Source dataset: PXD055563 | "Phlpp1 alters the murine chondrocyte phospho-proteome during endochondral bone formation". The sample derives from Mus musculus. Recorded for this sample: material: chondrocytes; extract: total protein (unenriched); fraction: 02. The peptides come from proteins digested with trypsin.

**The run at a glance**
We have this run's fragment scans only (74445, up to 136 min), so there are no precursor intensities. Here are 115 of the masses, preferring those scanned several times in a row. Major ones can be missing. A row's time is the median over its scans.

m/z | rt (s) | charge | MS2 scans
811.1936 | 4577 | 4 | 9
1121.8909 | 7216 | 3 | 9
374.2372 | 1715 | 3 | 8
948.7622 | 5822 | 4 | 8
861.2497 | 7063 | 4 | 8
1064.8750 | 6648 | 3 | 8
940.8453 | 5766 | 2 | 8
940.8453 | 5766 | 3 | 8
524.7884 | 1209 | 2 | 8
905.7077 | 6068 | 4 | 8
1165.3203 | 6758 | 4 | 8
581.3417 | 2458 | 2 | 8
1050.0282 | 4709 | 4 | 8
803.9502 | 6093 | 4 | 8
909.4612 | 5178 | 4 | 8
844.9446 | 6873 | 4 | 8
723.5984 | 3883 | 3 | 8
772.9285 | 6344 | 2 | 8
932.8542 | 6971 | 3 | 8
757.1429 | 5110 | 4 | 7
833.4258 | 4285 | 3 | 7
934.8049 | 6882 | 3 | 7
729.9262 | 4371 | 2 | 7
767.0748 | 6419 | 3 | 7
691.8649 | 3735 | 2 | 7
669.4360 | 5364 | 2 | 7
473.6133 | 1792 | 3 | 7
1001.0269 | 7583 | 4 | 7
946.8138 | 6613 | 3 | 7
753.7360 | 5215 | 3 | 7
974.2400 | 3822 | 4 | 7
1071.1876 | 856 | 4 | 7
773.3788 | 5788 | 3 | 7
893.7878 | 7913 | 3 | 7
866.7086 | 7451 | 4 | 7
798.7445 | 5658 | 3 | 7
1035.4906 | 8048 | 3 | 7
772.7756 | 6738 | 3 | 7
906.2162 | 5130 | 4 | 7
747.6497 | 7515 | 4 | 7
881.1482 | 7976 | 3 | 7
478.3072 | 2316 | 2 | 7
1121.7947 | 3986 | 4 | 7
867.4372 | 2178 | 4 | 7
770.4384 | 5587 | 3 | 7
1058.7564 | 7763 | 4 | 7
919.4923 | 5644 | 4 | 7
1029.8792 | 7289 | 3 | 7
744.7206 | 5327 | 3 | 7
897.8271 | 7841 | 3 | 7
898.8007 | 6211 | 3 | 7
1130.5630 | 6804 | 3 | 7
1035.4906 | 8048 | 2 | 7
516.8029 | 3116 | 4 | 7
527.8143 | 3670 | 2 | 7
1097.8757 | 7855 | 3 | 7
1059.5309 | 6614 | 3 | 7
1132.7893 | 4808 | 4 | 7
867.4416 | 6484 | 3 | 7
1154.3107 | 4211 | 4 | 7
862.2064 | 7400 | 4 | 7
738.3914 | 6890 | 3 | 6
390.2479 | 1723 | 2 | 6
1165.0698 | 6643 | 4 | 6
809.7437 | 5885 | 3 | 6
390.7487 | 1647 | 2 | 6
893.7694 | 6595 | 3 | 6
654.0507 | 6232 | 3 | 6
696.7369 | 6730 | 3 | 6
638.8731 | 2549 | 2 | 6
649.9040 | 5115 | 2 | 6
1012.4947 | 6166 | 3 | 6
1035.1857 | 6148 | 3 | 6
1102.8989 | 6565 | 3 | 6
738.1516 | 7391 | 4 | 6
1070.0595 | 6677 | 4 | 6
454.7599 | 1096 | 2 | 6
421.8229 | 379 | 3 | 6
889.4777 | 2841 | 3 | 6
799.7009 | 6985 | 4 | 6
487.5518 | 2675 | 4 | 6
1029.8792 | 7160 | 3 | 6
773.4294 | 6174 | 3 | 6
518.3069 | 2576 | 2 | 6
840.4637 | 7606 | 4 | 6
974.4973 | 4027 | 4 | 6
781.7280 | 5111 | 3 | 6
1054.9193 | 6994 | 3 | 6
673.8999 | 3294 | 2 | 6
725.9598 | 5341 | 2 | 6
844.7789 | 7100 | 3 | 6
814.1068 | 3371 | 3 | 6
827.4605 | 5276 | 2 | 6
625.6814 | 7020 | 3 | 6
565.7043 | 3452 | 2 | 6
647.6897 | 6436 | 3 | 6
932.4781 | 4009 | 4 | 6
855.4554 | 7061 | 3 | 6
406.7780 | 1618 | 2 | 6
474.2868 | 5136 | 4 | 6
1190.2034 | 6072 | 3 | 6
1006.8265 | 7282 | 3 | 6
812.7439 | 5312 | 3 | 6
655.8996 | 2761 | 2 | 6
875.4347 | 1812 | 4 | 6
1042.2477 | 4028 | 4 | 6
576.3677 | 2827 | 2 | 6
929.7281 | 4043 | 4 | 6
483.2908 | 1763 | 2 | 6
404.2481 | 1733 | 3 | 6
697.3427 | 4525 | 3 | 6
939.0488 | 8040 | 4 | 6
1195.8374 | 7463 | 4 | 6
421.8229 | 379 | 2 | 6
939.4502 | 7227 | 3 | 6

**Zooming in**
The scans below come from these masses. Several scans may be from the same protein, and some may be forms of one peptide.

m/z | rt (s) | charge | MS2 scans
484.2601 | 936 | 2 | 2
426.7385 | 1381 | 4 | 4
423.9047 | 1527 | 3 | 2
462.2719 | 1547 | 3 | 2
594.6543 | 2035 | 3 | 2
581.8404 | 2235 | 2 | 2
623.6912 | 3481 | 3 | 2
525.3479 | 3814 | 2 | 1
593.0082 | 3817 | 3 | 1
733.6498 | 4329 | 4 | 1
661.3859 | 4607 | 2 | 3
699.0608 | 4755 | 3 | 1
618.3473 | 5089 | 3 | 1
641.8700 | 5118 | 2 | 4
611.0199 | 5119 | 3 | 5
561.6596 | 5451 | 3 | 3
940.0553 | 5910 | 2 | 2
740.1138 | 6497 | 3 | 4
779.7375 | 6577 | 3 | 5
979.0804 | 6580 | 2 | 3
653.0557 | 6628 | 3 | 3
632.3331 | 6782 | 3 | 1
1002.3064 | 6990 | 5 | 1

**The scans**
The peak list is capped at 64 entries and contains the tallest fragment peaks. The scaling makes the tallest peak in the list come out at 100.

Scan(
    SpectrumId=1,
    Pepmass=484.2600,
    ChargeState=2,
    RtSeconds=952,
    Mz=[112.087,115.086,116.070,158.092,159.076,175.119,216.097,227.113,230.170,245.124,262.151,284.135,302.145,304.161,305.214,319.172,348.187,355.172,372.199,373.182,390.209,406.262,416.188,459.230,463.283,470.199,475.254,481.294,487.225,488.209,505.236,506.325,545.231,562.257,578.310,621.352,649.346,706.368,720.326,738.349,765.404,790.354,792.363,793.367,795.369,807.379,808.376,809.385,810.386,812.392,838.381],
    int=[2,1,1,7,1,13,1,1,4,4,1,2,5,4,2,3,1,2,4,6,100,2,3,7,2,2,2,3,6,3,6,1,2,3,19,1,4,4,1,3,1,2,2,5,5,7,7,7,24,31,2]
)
Interpreted peaks:
175.119 → y1 +R
262.151 → y2 +S
319.172 → y3 +G
390.209 → y4 +A
505.236 → y5 +N(deam)
562.257 → y6 +G
406.262 → b1 +(tmtpro)-T
463.283 → b2 +G
578.310 → b3 +N(deam)
649.346 → b4 +A
706.368 → b5 +G
158.092 → y1-NH3
245.124 → y2-NH3
302.145 → y3-NH3
372.199 → y4-H2O
373.182 → y4-NH3
487.225 → y5-H2O
488.209 → y5-NH3
545.231 → y6-NH3
621.352 → a4
475.254 → precursor-H2O^2+
216.097 → internal AGS
112.087 → imm(R-NH3)
305.214 → whole tag
Top candidate: (tmtpro)-TGN(deam)AGSR, 99%

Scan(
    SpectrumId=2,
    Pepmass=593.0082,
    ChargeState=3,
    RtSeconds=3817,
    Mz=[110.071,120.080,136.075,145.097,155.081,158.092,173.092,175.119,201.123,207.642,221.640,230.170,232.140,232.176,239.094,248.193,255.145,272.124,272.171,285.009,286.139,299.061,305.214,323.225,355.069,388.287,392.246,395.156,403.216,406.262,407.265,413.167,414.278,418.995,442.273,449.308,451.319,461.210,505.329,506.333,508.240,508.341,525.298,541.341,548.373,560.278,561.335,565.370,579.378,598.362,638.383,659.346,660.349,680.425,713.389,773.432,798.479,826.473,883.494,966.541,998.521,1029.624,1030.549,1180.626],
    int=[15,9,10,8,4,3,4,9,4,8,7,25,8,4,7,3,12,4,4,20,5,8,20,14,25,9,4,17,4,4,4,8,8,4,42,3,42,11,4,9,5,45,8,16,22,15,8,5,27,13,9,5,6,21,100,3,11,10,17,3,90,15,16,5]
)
Interpreted peaks:
451.319 → y1 +K(tmtpro)
508.341 → y2 +G
579.378 → y3 +A
680.425 → y4 +T
442.273 → b1 +(tmtpro)-H
221.640 → b1^2+
541.341 → b2 +V
598.362 → b3 +G
713.389 → b4 +D
826.473 → b5 +L
883.494 → b6 +G
998.521 → b7 +N(deam)
1180.626 → b9-H2O
414.278 → a1
798.479 → a5
145.097 → internal TA-CO
155.081 → internal TA-H2O
173.092 → internal TA
201.123 → internal VT
272.124 → internal VGD
286.139 → internal GDL
110.071 → imm(H)
305.214 → whole tag
Top candidate: (tmtpro)-HVGDLGN(deam)VTAGK(tmtpro), 99%

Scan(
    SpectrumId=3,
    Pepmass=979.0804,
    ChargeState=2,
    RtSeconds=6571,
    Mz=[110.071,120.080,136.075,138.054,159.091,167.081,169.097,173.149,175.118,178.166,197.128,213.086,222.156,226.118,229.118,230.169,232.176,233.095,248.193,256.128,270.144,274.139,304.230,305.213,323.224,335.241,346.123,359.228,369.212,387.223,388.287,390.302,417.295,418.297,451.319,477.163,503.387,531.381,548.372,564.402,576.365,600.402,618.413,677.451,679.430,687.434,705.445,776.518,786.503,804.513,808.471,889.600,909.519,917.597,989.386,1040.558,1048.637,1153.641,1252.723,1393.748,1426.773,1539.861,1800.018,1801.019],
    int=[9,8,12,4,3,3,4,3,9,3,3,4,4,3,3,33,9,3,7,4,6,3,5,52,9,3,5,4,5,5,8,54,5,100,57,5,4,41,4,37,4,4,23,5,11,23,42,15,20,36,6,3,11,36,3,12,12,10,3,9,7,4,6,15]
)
Interpreted peaks:
451.319 → y1 +K(tmtpro)
564.402 → y2 +I
679.430 → y3 +D
808.471 → y4 +E
909.519 → y5 +T
1040.558 → y6 +M
1153.641 → y7 +I
1426.773 → y10 +SSV
1539.861 → y11 +I
418.297 → b1 +(tmtpro)-I
531.381 → b2 +I
618.413 → b3 +S
705.445 → b4 +S
804.513 → b5 +V
917.597 → b6 +I
1048.637 → b7 +M
1393.748 → b10 +TED
600.402 → b3-H2O
687.434 → b4-H2O
786.503 → b5-H2O
390.302 → a1
503.387 → a2
677.451 → a4
776.518 → a5
889.600 → a6
229.118 → internal DI
233.095 → internal MT
256.128 → internal SSV-H2O
274.139 → internal SSV
346.123 → internal TED
387.223 → internal ISSV
477.163 → internal MTED
305.213 → whole tag
Top candidate: (tmtpro)-IISSVIMTEDIK(tmtpro), 99%

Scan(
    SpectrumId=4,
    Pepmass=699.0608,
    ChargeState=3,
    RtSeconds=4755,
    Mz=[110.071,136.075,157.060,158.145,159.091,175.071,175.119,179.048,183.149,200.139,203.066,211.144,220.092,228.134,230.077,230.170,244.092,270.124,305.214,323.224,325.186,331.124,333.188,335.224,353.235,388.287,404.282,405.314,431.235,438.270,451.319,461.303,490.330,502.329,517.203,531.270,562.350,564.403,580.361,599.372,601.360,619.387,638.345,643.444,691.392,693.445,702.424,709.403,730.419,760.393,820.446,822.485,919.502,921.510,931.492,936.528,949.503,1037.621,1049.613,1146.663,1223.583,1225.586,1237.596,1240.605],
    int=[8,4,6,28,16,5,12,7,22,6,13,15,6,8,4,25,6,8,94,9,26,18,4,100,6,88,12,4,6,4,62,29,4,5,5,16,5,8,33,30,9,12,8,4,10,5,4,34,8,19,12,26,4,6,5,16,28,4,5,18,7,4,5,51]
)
Interpreted peaks:
451.319 → y1 +K(tmtpro)
580.361 → y2 +E
709.403 → y3 +E
822.485 → y4 +L
936.528 → y5 +N
1049.613 → y6 +L
1146.663 → y7 +P
203.066 → b2 +SD
331.124 → b3 +Q
517.203 → b4 +W
949.503 → b5 +K(tmtpro)
562.350 → y2-H2O
691.392 → y3-H2O
919.502 → y5-NH3
931.492 → b5-H2O
175.071 → a2
921.510 → a5
325.186 → internal PLN
438.270 → internal PLNL
643.444 → internal K(tmtpro)PL
159.091 → imm(W)
305.214 → whole tag
Top candidate: SDQWK(tmtpro)PLNLEEK(tmtpro), 99%

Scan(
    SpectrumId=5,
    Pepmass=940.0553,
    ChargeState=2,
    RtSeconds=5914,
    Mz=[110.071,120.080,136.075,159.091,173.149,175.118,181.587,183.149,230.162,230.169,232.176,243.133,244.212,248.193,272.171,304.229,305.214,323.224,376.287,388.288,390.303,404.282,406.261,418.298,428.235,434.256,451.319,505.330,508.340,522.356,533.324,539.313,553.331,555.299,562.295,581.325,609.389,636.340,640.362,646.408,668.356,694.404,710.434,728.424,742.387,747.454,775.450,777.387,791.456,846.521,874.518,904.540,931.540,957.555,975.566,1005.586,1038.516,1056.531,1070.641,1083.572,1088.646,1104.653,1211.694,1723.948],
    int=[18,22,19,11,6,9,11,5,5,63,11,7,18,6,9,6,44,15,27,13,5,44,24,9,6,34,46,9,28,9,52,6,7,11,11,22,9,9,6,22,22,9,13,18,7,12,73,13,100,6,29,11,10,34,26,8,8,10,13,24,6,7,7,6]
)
Interpreted peaks:
451.319 → y1 +K(tmtpro)
508.340 → y2 +G
694.404 → y4 +GE
791.456 → y5 +P
904.540 → y6 +L
1005.586 → y7 +T
1104.653 → y8 +V
404.282 → b1 +(tmtpro)-V
533.324 → b2 +E
646.408 → b3 +L
775.450 → b4 +E
874.518 → b5 +V
975.566 → b6 +T
1088.646 → b7 +L
957.555 → b6-H2O
1070.641 → b7-H2O
376.287 → a1
505.330 → a2
747.454 → a4
846.521 → a5
931.540 → precursor-NH3^2+
243.133 → internal EL
305.214 → whole tag
Top candidate: (tmtpro)-VELEVTLPGEGK(tmtpro), 99%

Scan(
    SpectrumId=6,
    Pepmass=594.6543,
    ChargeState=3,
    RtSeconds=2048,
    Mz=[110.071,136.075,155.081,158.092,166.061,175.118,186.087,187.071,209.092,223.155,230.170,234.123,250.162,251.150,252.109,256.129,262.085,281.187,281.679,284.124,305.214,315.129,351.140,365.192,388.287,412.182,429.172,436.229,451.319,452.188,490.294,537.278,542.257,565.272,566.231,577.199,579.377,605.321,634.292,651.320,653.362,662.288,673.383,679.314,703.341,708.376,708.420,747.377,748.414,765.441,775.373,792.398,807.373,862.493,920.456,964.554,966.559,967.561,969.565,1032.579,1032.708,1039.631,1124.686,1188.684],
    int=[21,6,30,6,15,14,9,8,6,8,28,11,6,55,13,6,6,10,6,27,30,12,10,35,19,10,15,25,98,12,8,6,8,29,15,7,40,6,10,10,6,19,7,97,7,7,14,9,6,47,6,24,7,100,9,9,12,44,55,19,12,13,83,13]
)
Interpreted peaks:
451.319 → y1 +K(tmtpro)
579.377 → y2 +Q
708.420 → y3 +E
765.441 → y4 +G
862.493 → y5 +P
251.150 → b2 +IH
365.192 → b3 +N
436.229 → b4 +A
565.272 → b5 +E
679.314 → b6 +N
792.398 → b7 +I
920.456 → b8 +Q
281.679 → y2-NH3^2+
748.414 → y4-NH3
662.288 → b6-NH3
775.373 → b7-NH3
223.155 → a2
537.278 → a5
651.320 → a6
155.081 → internal PG
158.092 → internal NA-CO
186.087 → internal NA
187.071 → internal GE
252.109 → internal HN
284.124 → internal PGE
315.129 → internal NAE
412.182 → internal QPGE
429.172 → internal NAEN
452.188 → internal HNAE
110.071 → imm(H)
305.214 → whole tag
Top candidate: IHNAENIQPGEQK(tmtpro), 99%

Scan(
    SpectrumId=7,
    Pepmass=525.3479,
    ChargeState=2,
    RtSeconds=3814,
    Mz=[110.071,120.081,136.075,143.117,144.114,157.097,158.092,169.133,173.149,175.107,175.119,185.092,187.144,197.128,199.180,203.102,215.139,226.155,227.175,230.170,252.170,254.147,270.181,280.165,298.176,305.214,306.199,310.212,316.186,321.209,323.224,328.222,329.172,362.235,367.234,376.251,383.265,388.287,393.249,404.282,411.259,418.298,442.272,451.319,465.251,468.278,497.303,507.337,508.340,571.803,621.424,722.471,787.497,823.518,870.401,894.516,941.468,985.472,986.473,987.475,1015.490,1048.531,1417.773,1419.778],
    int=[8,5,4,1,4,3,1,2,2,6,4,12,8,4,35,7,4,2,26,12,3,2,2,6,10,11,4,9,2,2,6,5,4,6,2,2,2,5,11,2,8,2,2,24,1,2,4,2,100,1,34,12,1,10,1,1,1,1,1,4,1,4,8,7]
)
Interpreted peaks:
451.319 → y1 +K(tmtpro)
508.340 → y2 +G
621.424 → y3 +I
722.471 → y4 +T
823.518 → y5 +T
227.175 → b2 +LL
328.222 → b3 +T
310.212 → b3-H2O
411.259 → b4-H2O
199.180 → a2
175.107 → internal TT-CO
185.092 → internal TT-H2O
187.144 → internal LT-CO
197.128 → internal LT-H2O
203.102 → internal TT
215.139 → internal LT
298.176 → internal LTT-H2O
316.186 → internal LTT
305.214 → whole tag
Top candidate: LLTTIGK(tmtpro), 95%

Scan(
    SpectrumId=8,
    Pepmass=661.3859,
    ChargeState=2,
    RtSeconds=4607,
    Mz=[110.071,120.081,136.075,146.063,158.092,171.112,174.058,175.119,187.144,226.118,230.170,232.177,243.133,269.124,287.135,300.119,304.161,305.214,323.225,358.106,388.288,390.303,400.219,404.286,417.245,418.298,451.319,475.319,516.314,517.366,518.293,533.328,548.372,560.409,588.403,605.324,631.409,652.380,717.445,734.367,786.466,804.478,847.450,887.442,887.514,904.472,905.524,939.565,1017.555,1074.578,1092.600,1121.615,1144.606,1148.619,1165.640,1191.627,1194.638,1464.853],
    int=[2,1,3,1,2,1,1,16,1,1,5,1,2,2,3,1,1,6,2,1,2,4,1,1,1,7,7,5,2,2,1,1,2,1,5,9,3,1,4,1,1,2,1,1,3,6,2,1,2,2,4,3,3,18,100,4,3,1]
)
Interpreted peaks:
175.119 → y1 +R
304.161 → y2 +E
417.245 → y3 +L
518.293 → y4 +T
605.324 → y5 +S
734.367 → y6 +E
847.450 → y7 +I
904.472 → y8 +G
418.298 → b1 +(tmtpro)-L
475.319 → b2 +G
588.403 → b3 +I
717.445 → b4 +E
804.478 → b5 +S
905.524 → b6 +T
158.092 → y1-NH3
287.135 → y2-NH3
400.219 → y3-NH3
887.442 → y8-NH3
786.466 → b5-H2O
887.514 → b6-H2O
390.303 → a1
560.409 → a3
652.380 → precursor-H2O^2+
305.214 → whole tag
Top candidate: (tmtpro)-LGIESTLER, 99%

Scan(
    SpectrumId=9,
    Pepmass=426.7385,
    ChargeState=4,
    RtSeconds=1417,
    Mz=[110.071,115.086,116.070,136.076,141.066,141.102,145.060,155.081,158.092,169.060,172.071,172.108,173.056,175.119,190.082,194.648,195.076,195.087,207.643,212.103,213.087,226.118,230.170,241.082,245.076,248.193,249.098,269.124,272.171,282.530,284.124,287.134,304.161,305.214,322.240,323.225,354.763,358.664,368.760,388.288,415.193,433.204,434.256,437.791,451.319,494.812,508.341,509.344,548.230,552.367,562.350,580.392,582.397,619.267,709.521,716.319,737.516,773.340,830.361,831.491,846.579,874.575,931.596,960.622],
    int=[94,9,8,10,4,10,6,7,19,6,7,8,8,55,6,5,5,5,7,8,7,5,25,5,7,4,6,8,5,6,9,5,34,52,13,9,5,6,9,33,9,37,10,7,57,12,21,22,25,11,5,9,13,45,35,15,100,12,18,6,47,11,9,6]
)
Interpreted peaks:
175.119 → y1 +R
304.161 → y2 +E
433.204 → y3 +E
548.230 → y4 +D
619.267 → y5 +A
716.319 → y6 +P
358.664 → y6^2+
773.340 → y7 +G
830.361 → y8 +G
737.516 → b1 +(tmtpro)-K(tmtpro)
874.575 → b2 +H
437.791 → b2^2+
931.596 → b3 +G
494.812 → b4^2+ +G
158.092 → y1-NH3
287.134 → y2-NH3
415.193 → y3-H2O
709.521 → a1
846.579 → a2
155.081 → internal GP
195.087 → internal HG
212.103 → internal GGP
226.118 → internal GPA
245.076 → internal DE
284.124 → internal PAD
110.071 → imm(H)
305.214 → whole tag
Top candidate: (tmtpro)-K(tmtpro)HGGPADEER, 99%

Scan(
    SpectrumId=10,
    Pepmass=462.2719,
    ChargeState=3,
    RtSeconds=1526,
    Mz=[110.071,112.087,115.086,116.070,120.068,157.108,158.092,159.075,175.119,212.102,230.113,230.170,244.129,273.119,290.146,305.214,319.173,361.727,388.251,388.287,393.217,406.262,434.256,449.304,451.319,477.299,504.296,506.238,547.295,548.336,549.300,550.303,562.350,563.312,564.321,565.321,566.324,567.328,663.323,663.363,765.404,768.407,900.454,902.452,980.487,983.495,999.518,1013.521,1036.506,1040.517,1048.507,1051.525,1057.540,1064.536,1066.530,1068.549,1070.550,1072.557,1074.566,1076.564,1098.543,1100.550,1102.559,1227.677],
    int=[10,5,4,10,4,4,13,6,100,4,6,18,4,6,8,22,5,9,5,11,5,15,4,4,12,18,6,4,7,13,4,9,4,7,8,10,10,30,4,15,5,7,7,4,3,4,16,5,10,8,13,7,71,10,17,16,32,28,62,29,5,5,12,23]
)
Interpreted peaks:
175.119 → y1 +R
290.146 → y2 +D
361.727 → y3^2+ +K(tmtpro)
406.262 → b1 +(tmtpro)-T
477.299 → b2 +A
548.336 → b3 +A
663.363 → b4 +D
157.108 → y1-H2O
158.092 → y1-NH3
273.119 → y2-NH3
449.304 → a2
112.087 → imm(R-NH3)
305.214 → whole tag
Top candidate: (tmtpro)-TAADK(tmtpro)DR, 99%

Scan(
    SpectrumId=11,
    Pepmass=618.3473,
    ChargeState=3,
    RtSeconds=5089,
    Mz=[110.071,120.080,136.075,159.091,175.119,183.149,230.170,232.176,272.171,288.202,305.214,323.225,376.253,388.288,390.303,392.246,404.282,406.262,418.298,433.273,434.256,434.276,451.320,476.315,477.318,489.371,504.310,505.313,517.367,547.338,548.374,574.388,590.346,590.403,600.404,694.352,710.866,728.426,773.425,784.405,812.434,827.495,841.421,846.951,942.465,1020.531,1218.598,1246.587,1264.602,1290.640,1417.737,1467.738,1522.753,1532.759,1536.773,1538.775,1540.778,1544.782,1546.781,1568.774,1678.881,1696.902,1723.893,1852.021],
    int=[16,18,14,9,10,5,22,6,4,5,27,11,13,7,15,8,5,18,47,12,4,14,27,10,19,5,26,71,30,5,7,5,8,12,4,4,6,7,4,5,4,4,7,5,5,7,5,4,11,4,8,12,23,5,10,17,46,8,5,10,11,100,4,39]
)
Interpreted peaks: -
Top candidate: no reliable match

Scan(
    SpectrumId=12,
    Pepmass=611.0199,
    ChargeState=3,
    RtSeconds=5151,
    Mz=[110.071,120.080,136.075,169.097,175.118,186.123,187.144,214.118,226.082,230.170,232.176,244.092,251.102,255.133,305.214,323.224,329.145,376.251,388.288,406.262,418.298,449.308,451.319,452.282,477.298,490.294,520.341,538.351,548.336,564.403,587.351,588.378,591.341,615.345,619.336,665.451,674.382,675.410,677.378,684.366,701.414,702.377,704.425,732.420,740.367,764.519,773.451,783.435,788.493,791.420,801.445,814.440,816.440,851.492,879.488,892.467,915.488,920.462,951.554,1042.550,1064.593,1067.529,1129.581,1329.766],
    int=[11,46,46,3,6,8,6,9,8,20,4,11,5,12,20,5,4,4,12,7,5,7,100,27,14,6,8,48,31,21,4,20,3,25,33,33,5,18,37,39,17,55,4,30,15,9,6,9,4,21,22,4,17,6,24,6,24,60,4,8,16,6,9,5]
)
Interpreted peaks:
451.319 → y1 +K(tmtpro)
564.403 → y2 +L
665.451 → y3 +T
764.519 → y4 +V
406.262 → b1 +(tmtpro)-T
477.298 → b2 +A
548.336 → b3 +A
677.378 → b4 +E
791.420 → b5 +N
920.462 → b6 +E
1067.529 → b7 +F
449.308 → a2
520.341 → a3
892.467 → a6
120.080 → imm(F)
305.214 → whole tag
Top candidate: (tmtpro)-TAAENEFVTLK(tmtpro), 99%

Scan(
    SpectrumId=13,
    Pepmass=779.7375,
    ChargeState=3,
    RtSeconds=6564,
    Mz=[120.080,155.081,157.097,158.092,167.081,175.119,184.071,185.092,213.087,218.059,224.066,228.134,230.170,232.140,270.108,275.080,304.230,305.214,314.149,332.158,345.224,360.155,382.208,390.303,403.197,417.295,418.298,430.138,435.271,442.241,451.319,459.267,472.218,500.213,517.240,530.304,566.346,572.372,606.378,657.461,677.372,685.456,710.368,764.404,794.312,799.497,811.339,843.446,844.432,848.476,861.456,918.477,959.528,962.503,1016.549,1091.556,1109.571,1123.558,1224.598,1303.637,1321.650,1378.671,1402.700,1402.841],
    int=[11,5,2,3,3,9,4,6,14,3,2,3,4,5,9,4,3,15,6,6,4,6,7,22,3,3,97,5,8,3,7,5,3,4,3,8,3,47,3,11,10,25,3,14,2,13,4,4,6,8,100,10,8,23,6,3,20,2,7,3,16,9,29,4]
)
Interpreted peaks:
175.119 → y1 +R
232.140 → y2 +G
345.224 → y3 +L
459.267 → y4 +N
530.304 → y5 +A
677.372 → y6 +F
764.404 → y7 +S
861.456 → y8 +P
962.503 → y9 +T
1109.571 → y10 +F
1224.598 → y11 +D
1321.650 → y12 +P
1378.671 → y13 +G
418.298 → b1 +(tmtpro)-L
572.372 → b3 +PG
685.456 → b4 +I
799.497 → b5 +N
959.528 → b6 +C(cam)
1016.549 → b7 +G
158.092 → y1-NH3
442.241 → y4-NH3
843.446 → y8-H2O
844.432 → y8-NH3
1091.556 → y10-H2O
1303.637 → y12-H2O
390.303 → a1
657.461 → a4
155.081 → internal PG
157.097 → internal PS-CO
167.081 → internal PS-H2O
185.092 → internal PS
213.087 → internal PD
218.059 → internal C(cam)G
228.134 → internal IN
270.108 → internal GPD
275.080 → internal NC(cam)
314.149 → internal PSF-H2O
332.158 → internal PSF
360.155 → internal PDF
382.208 → internal PGIN
403.197 → internal PSFA
430.138 → internal C(cam)GPD
517.240 → internal PSFAN
120.080 → imm(F)
305.214 → whole tag
Top candidate: (tmtpro)-LPGINC(cam)GPDFTPSFANLGR, 99%

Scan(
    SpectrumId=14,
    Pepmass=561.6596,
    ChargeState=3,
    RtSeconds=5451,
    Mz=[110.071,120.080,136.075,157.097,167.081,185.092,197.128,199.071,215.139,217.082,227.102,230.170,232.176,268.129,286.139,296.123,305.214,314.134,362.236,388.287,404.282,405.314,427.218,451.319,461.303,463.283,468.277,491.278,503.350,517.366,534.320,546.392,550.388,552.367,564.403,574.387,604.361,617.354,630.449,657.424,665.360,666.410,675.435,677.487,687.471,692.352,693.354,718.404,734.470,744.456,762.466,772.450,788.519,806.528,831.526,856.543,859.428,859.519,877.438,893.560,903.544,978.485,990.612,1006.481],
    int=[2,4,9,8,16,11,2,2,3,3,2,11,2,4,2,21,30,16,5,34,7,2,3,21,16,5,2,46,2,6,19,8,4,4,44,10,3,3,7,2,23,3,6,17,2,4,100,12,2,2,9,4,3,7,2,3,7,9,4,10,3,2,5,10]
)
Interpreted peaks:
564.403 → y2 +K(tmtpro)L
677.487 → y3 +L
806.528 → y4 +E
893.560 → y5 +S
990.612 → y6 +P
362.236 → b1 +(tmtpro)-G
491.278 → b2 +E
693.354 → b4 +AM
877.438 → b6 +PS
1006.481 → b7 +E
546.392 → y2-H2O
788.519 → y4-H2O
859.428 → b6-H2O
463.283 → a2
534.320 → a3
665.360 → a4
978.485 → a7
157.097 → internal PS-CO
167.081 → internal PS-H2O
185.092 → internal PS
199.071 → internal SE-H2O
217.082 → internal SE
296.123 → internal PSE-H2O
314.134 → internal PSE
427.218 → internal PSEL
657.424 → internal ELK(tmtpro)-H2O
675.435 → internal ELK(tmtpro)
762.466 → internal SELK(tmtpro)
859.519 → internal PSELK(tmtpro)
305.214 → whole tag
Top candidate: (tmtpro)-GEAMPSELK(tmtpro)L, 99%

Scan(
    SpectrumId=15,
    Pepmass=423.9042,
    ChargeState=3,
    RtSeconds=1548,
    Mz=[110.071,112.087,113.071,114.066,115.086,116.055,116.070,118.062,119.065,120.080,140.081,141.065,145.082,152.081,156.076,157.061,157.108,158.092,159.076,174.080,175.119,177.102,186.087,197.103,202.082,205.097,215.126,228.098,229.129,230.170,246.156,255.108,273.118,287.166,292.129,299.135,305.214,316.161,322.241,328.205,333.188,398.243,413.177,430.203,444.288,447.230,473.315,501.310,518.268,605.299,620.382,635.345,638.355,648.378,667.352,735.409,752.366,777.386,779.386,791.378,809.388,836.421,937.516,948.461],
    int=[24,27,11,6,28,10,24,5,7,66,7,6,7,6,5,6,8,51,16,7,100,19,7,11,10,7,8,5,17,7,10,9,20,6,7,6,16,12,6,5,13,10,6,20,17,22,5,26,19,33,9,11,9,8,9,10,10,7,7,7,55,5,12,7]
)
Interpreted peaks:
175.119 → y1 +R
246.156 → y2 +A
333.188 → y3 +S
447.230 → y4 +N
518.268 → y5 +A
605.299 → y6 +S
752.366 → y7 +F
809.388 → y8 +G
937.516 → b6
157.108 → y1-H2O
158.092 → y1-NH3
229.129 → y2-NH3
316.161 → y3-NH3
430.203 → y4-NH3
791.378 → y8-H2O
501.310 → b2-NH3
648.378 → b3-NH3
735.409 → b4-NH3
141.065 → internal SA-H2O
159.076 → internal SA
177.102 → internal GF-CO
186.087 → internal AN
202.082 → internal NS
205.097 → internal GF
255.108 → internal SAN-H2O
273.118 → internal SAN
292.129 → internal GFS
112.087 → imm(R-NH3)
120.080 → imm(F)
305.214 → whole tag
Top candidate: (tmtpro)-RGFSANSAR, 99%

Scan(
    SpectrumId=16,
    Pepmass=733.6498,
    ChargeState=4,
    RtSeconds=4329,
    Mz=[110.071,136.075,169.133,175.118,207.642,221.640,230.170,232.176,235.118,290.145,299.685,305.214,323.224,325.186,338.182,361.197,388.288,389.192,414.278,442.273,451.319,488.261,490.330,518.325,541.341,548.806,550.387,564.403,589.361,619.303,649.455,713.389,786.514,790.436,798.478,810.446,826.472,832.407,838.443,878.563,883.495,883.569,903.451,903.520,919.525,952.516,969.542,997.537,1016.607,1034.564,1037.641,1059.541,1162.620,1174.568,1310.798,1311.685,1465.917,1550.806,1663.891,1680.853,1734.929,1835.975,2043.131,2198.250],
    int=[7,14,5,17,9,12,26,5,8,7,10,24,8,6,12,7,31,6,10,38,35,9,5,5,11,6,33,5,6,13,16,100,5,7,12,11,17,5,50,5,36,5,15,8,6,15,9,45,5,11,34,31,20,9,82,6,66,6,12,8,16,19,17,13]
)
Relative to scan 2, the neutral mass is about 1154.57 Da heavier. Shared peaks include that scan's b1, b1^2+, b2, b4, b5 and b6.
Interpreted peaks:
175.118 → y1 +R
290.145 → y2 +D
619.303 → y5 +SIE
832.407 → y7 +NV
903.451 → y8 +A
1059.541 → y10 +GV
1174.568 → y11 +D
1663.891 → y13 +GK(tmtpro)
1734.929 → y14 +A
1835.975 → y15 +T
442.273 → b1 +(tmtpro)-H
221.640 → b1^2+
541.341 → b2 +V
299.685 → b3^2+ +G
713.389 → b4 +D
826.472 → b5 +L
883.495 → b6 +G
997.537 → b7 +N
548.806 → b8^2+ +V
414.278 → a1
798.478 → a5
969.542 → a7
110.071 → imm(H)
305.214 → whole tag
Top candidate: (tmtpro)-HVGDLGNVTAGK(tmtpro)DGVANVSIEDR, 99%

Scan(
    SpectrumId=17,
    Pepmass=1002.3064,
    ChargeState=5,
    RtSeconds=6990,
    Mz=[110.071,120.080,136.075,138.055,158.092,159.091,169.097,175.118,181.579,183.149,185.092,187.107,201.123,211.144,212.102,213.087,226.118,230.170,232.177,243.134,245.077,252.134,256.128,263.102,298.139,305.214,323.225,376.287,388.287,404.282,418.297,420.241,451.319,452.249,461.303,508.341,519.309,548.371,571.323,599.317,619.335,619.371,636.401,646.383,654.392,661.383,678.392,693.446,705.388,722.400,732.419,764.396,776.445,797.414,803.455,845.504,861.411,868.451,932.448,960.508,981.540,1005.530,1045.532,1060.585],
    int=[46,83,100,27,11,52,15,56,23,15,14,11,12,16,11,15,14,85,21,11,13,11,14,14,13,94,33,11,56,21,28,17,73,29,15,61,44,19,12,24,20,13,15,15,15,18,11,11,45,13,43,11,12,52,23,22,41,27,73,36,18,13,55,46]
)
Interpreted peaks:
451.319 → y1 +K(tmtpro)
508.341 → y2 +G
636.401 → y3 +Q
452.249 → b1 +(tmtpro)-M(ox)
599.317 → b2 +F
861.411 → b4 +FD
932.448 → b5 +A
1045.532 → b6 +L
619.371 → y3-NH3
797.414 → b4-CH4SO
868.451 → b5-CH4SO
981.540 → b6-CH4SO
571.323 → a2
298.139 → internal PAE
722.400 → internal SSK(tmtpro)D
732.419 → internal SK(tmtpro)DP
776.445 → internal VK(tmtpro)ED
120.080 → imm(F)
136.075 → imm(Y)
159.091 → imm(W)
305.214 → whole tag
Top candidate: (tmtpro)-M(ox)FFDALYDEDVVK(tmtpro)EDAFYSWESSK(tmtpro)DPAEQQGK(tmtpro), 90%

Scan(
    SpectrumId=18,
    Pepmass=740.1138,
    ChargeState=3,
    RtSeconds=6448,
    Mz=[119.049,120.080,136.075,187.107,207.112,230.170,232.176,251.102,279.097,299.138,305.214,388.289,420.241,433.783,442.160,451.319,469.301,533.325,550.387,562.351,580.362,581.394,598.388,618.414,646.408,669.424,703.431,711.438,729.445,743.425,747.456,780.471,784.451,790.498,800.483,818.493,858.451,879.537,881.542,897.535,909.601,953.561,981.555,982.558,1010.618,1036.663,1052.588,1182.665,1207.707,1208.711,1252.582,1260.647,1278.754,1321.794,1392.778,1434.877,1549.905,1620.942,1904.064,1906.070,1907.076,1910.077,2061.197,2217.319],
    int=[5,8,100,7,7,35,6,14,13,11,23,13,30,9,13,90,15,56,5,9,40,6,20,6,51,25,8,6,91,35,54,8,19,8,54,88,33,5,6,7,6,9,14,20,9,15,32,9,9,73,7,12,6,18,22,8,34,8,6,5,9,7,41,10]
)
Interpreted peaks:
451.319 → y1 +K(tmtpro)
598.388 → y2 +F
669.424 → y3 +A
784.451 → y4 +D
897.535 → y5 +L
1010.618 → y6 +L
1182.665 → y8 +GD
433.783 → b2^2+ +(tmtpro)-K(tmtpro)E
469.301 → b3^2+ +A
1036.663 → b4 +V
1208.711 → b6 +GD
1321.794 → b7 +L
1434.877 → b8 +L
1549.905 → b9 +D
1620.942 → b10 +A
909.601 → a3
120.080 → imm(F)
305.214 → whole tag
Top candidate: (tmtpro)-K(tmtpro)EAVGDLLDAFK(tmtpro), 99%
Probably co-isolated: (tmtpro)-DLLTAYYDVDYEK(tmtpro) [z=3] - b2 533.325, y2 580.362, b3 646.408, y3 743.425, b4 747.456, b5 818.493, y4 858.451, b6 981.555

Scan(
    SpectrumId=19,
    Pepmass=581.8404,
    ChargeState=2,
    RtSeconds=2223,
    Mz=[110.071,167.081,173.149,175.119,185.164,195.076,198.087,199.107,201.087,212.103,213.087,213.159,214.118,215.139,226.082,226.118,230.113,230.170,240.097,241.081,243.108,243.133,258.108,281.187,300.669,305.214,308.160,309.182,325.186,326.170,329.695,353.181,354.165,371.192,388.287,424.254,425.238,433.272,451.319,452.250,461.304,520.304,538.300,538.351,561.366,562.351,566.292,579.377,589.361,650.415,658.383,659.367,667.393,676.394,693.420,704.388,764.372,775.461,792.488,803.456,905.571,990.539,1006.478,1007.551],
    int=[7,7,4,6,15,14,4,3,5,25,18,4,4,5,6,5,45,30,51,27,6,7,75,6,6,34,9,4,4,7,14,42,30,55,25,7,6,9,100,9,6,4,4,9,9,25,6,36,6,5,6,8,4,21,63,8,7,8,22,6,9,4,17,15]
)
Interpreted peaks:
451.319 → y1 +K(tmtpro)
579.377 → y2 +Q
693.420 → y3 +N
792.488 → y4 +V
905.571 → y5 +L
258.108 → b2 +QE
371.192 → b3 +L
561.366 → y2-H2O
562.351 → y2-NH3
676.394 → y3-NH3
775.461 → y4-NH3
240.097 → b2-H2O
241.081 → b2-NH3
353.181 → b3-H2O
354.165 → b3-NH3
452.250 → b4-H2O
566.292 → b5-H2O
230.113 → a2
185.164 → internal LV-CO
213.159 → internal LV
214.118 → internal VN
215.139 → internal EL-CO
243.108 → internal NQ
243.133 → internal EL
305.214 → whole tag
Top candidate: QELVNQK(tmtpro), 99%

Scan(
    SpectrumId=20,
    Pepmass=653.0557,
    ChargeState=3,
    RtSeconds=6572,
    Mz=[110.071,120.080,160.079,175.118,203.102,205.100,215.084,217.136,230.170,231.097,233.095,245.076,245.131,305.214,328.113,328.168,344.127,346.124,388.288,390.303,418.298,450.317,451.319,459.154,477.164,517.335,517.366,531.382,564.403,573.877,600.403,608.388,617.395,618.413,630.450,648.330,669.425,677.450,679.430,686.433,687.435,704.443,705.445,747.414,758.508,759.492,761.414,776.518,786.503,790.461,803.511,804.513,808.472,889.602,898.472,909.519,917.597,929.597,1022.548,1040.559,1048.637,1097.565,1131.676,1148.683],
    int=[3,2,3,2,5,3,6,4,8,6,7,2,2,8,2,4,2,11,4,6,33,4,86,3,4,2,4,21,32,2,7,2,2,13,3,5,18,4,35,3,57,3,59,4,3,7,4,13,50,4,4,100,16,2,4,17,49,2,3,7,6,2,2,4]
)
Same neutral mass as scan 3, in a different charge state and at about the same time. The peaks in common include that scan's b6, b7, y1, y2, y3, y4, y5 and y6.
Interpreted peaks:
451.319 → y1 +K(tmtpro)
564.403 → y2 +I
679.430 → y3 +D
808.472 → y4 +E
909.519 → y5 +T
1040.559 → y6 +M
418.298 → b1 +(tmtpro)-I
531.382 → b2 +I
618.413 → b3 +S
705.445 → b4 +S
804.513 → b5 +V
917.597 → b6 +I
1048.637 → b7 +M
790.461 → y4-H2O
1022.548 → y6-H2O
600.403 → b3-H2O
687.435 → b4-H2O
786.503 → b5-H2O
1131.676 → b8-H2O
390.303 → a1
677.450 → a4
776.518 → a5
889.602 → a6
203.102 → internal TE-CO
205.100 → internal MT-CO
215.084 → internal MT-H2O
217.136 → internal IM-CO
231.097 → internal TE
233.095 → internal MT
245.076 → internal ED
245.131 → internal IM
328.113 → internal TED-H2O
346.124 → internal TED
477.164 → internal MTED
305.214 → whole tag
Top candidate: (tmtpro)-IISSVIMTEDIK(tmtpro), 99%
Probably co-isolated: (tmtpro)-LVLEVAQHLGESTVR [z=3] - y1 175.118, b2 517.366, b3 630.450, y6 648.330, b4 759.492, y7 761.414, y8 898.472, b6 929.597, y10 1097.565

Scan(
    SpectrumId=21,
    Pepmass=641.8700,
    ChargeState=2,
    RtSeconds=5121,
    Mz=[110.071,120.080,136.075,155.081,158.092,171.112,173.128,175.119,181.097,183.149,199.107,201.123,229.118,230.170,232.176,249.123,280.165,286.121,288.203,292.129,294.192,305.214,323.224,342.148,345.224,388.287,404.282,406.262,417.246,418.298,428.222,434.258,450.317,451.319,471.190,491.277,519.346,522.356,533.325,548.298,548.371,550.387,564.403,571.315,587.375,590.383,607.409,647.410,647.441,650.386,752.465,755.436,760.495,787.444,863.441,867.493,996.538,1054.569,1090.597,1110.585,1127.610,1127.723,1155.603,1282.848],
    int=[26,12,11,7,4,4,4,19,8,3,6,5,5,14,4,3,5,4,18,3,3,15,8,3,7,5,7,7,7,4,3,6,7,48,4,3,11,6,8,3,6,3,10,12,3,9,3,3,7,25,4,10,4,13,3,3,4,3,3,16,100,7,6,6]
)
Interpreted peaks:
175.119 → y1 +R
288.203 → y2 +L
417.246 → y3 +E
406.262 → b1 +(tmtpro)-T
519.346 → b2 +L
590.383 → b3 +A
158.092 → y1-NH3
120.080 → imm(F)
305.214 → whole tag
Top candidate: (tmtpro)-TLAFEELR, 98%

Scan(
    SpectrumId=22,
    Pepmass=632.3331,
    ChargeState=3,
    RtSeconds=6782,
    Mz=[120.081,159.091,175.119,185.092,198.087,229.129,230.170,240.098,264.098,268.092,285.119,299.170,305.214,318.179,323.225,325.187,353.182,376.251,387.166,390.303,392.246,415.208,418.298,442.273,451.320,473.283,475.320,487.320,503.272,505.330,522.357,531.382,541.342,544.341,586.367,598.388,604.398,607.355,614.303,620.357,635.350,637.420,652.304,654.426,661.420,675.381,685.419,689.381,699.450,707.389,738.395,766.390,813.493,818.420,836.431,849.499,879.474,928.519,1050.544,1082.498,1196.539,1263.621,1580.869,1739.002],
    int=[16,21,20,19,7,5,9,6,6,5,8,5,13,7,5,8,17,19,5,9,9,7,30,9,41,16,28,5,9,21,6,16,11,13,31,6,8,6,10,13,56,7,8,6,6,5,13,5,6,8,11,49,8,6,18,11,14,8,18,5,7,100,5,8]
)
Interpreted peaks:
175.119 → y1 +R
473.283 → y4 +ANL
586.367 → y5 +L
699.450 → y6 +I
813.493 → y7 +N
928.519 → y8 +D
392.246 → b1 +(tmtpro)-S
505.330 → b2 +L
620.357 → b3 +N(deam)
707.389 → b4 +S
836.431 → b5 +E
1082.498 → b7 +MD
1196.539 → b8 +N
487.320 → b2-H2O
689.381 → b4-H2O
818.420 → b5-H2O
299.170 → internal LAN
305.214 → whole tag
Top candidate: (tmtpro)-SLN(deam)SEMDNILANLR, 99%

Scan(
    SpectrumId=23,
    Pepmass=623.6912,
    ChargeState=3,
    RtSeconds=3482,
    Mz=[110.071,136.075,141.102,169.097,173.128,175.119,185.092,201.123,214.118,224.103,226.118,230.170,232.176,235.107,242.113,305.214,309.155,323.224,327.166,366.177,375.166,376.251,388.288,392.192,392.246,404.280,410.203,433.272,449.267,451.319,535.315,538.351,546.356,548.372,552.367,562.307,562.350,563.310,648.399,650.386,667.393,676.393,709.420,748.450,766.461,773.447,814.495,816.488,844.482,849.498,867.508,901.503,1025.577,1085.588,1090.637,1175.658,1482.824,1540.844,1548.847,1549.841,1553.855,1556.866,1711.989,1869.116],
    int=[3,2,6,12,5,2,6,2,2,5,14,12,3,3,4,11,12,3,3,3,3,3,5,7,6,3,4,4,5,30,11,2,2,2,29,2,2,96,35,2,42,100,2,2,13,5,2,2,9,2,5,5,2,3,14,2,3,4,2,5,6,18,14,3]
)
Interpreted peaks:
451.319 → y1 +K(tmtpro)
552.367 → y2 +T
667.393 → y3 +D
766.461 → y4 +V
867.508 → y5 +T
1025.577 → y7 +GT
392.246 → b1 +(tmtpro)-S
449.267 → b2 +G
563.310 → b3 +N
676.393 → b4 +I
773.447 → b5 +P
844.482 → b6 +A
901.503 → b7 +G
748.450 → y4-H2O
849.498 → y5-H2O
1175.658 → y9-H2O
1085.588 → b9-H2O
535.315 → a3
648.399 → a4
816.488 → a6
141.102 → internal PA-CO
169.097 → internal PA
173.128 → internal TV-CO
201.123 → internal TV
226.118 → internal PAG
327.166 → internal PAGT
305.214 → whole tag
Top candidate: (tmtpro)-SGNIPAGTTVDTK(tmtpro), 99%

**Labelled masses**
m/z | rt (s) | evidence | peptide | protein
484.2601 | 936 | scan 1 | (tmtpro)-TGN(deam)AGSR | Sod1
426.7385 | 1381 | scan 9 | (tmtpro)-K(tmtpro)HGGPADEER | Sod1
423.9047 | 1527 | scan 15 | (tmtpro)-RGFSANSAR | KRT6A of Homo sapiens (or a close relative), a contaminant
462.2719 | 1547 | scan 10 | (tmtpro)-TAADK(tmtpro)DR | Eif4g1
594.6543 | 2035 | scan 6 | IHNAENIQPGEQK(tmtpro) | Eif4g1
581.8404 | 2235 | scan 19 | QELVNQK(tmtpro) | Pitpna
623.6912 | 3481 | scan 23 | (tmtpro)-SGNIPAGTTVDTK(tmtpro) | Ago2
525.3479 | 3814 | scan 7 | LLTTIGK(tmtpro) | Eif4g1 (or a close relative)
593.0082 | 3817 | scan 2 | (tmtpro)-HVGDLGN(deam)VTAGK(tmtpro) | Sod1
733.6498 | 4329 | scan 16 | (tmtpro)-HVGDLGNVTAGK(tmtpro)DGVANVSIEDR | Sod1
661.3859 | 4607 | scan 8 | (tmtpro)-LGIESTLER | Eif4g1
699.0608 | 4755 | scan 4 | SDQWK(tmtpro)PLNLEEK(tmtpro) | Eif4g1
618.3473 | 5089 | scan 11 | not assigned | -
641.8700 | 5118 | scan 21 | (tmtpro)-TLAFEELR | Eif4g1
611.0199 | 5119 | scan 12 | (tmtpro)-TAAENEFVTLK(tmtpro) | KRT6A of Homo sapiens (or a close relative), a contaminant
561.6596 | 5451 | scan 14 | (tmtpro)-GEAMPSELK(tmtpro)L | Grhpr
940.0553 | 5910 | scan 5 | (tmtpro)-VELEVTLPGEGK(tmtpro) | Ago2
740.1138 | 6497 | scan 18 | (tmtpro)-K(tmtpro)EAVGDLLDAFK(tmtpro) | Eif4g1
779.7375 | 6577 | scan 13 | (tmtpro)-LPGINC(cam)GPDFTPSFANLGR | Eif4g1
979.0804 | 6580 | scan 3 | (tmtpro)-IISSVIMTEDIK(tmtpro) | Eif4g1
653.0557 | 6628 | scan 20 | (tmtpro)-IISSVIMTEDIK(tmtpro) | Eif4g1
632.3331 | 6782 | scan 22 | (tmtpro)-SLN(deam)SEMDNILANLR | Hadha
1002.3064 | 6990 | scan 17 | (tmtpro)-M(ox)FFDALYDEDVVK(tmtpro)EDAFYSWESSK(tmtpro)DPAEQQGK(tmtpro) | Eif4g1

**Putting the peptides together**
- Scans 1, 2, 9 and 16: 4 peptides of Superoxide dismutase [Cu-Zn] (Sod1, P08228). These scans cover residues 71-103 and 138-144 of its 154 residues.
- Scans 3, 4, 6, 7, 8, 10, 13, 17, 18, 20 and 21: 10 peptides of Eukaryotic translation initiation factor 4 gamma 1 (Eif4g1, Q6NZJ6). These scans cover residues 528-539, 585-597, 602-613, 661-679, 719-730, 745-751, 942-948, 1281-1289, 1437-1444 and 1544-1575 of its 1600 residues. 1 of the peptides could also come from a close relative.
- Scans 5 and 23: 2 peptides of Protein argonaute-2 (Ago2, Q8CJG0). These scans cover residues 114-125 and 728-740 of its 860 residues.
- Scans 12 and 15: 2 peptides of Keratin, type II cytoskeletal 6A (KRT6A, P02538, Homo sapiens), a common contaminant. These scans cover residues 16-24 and 261-271 of its 564 residues.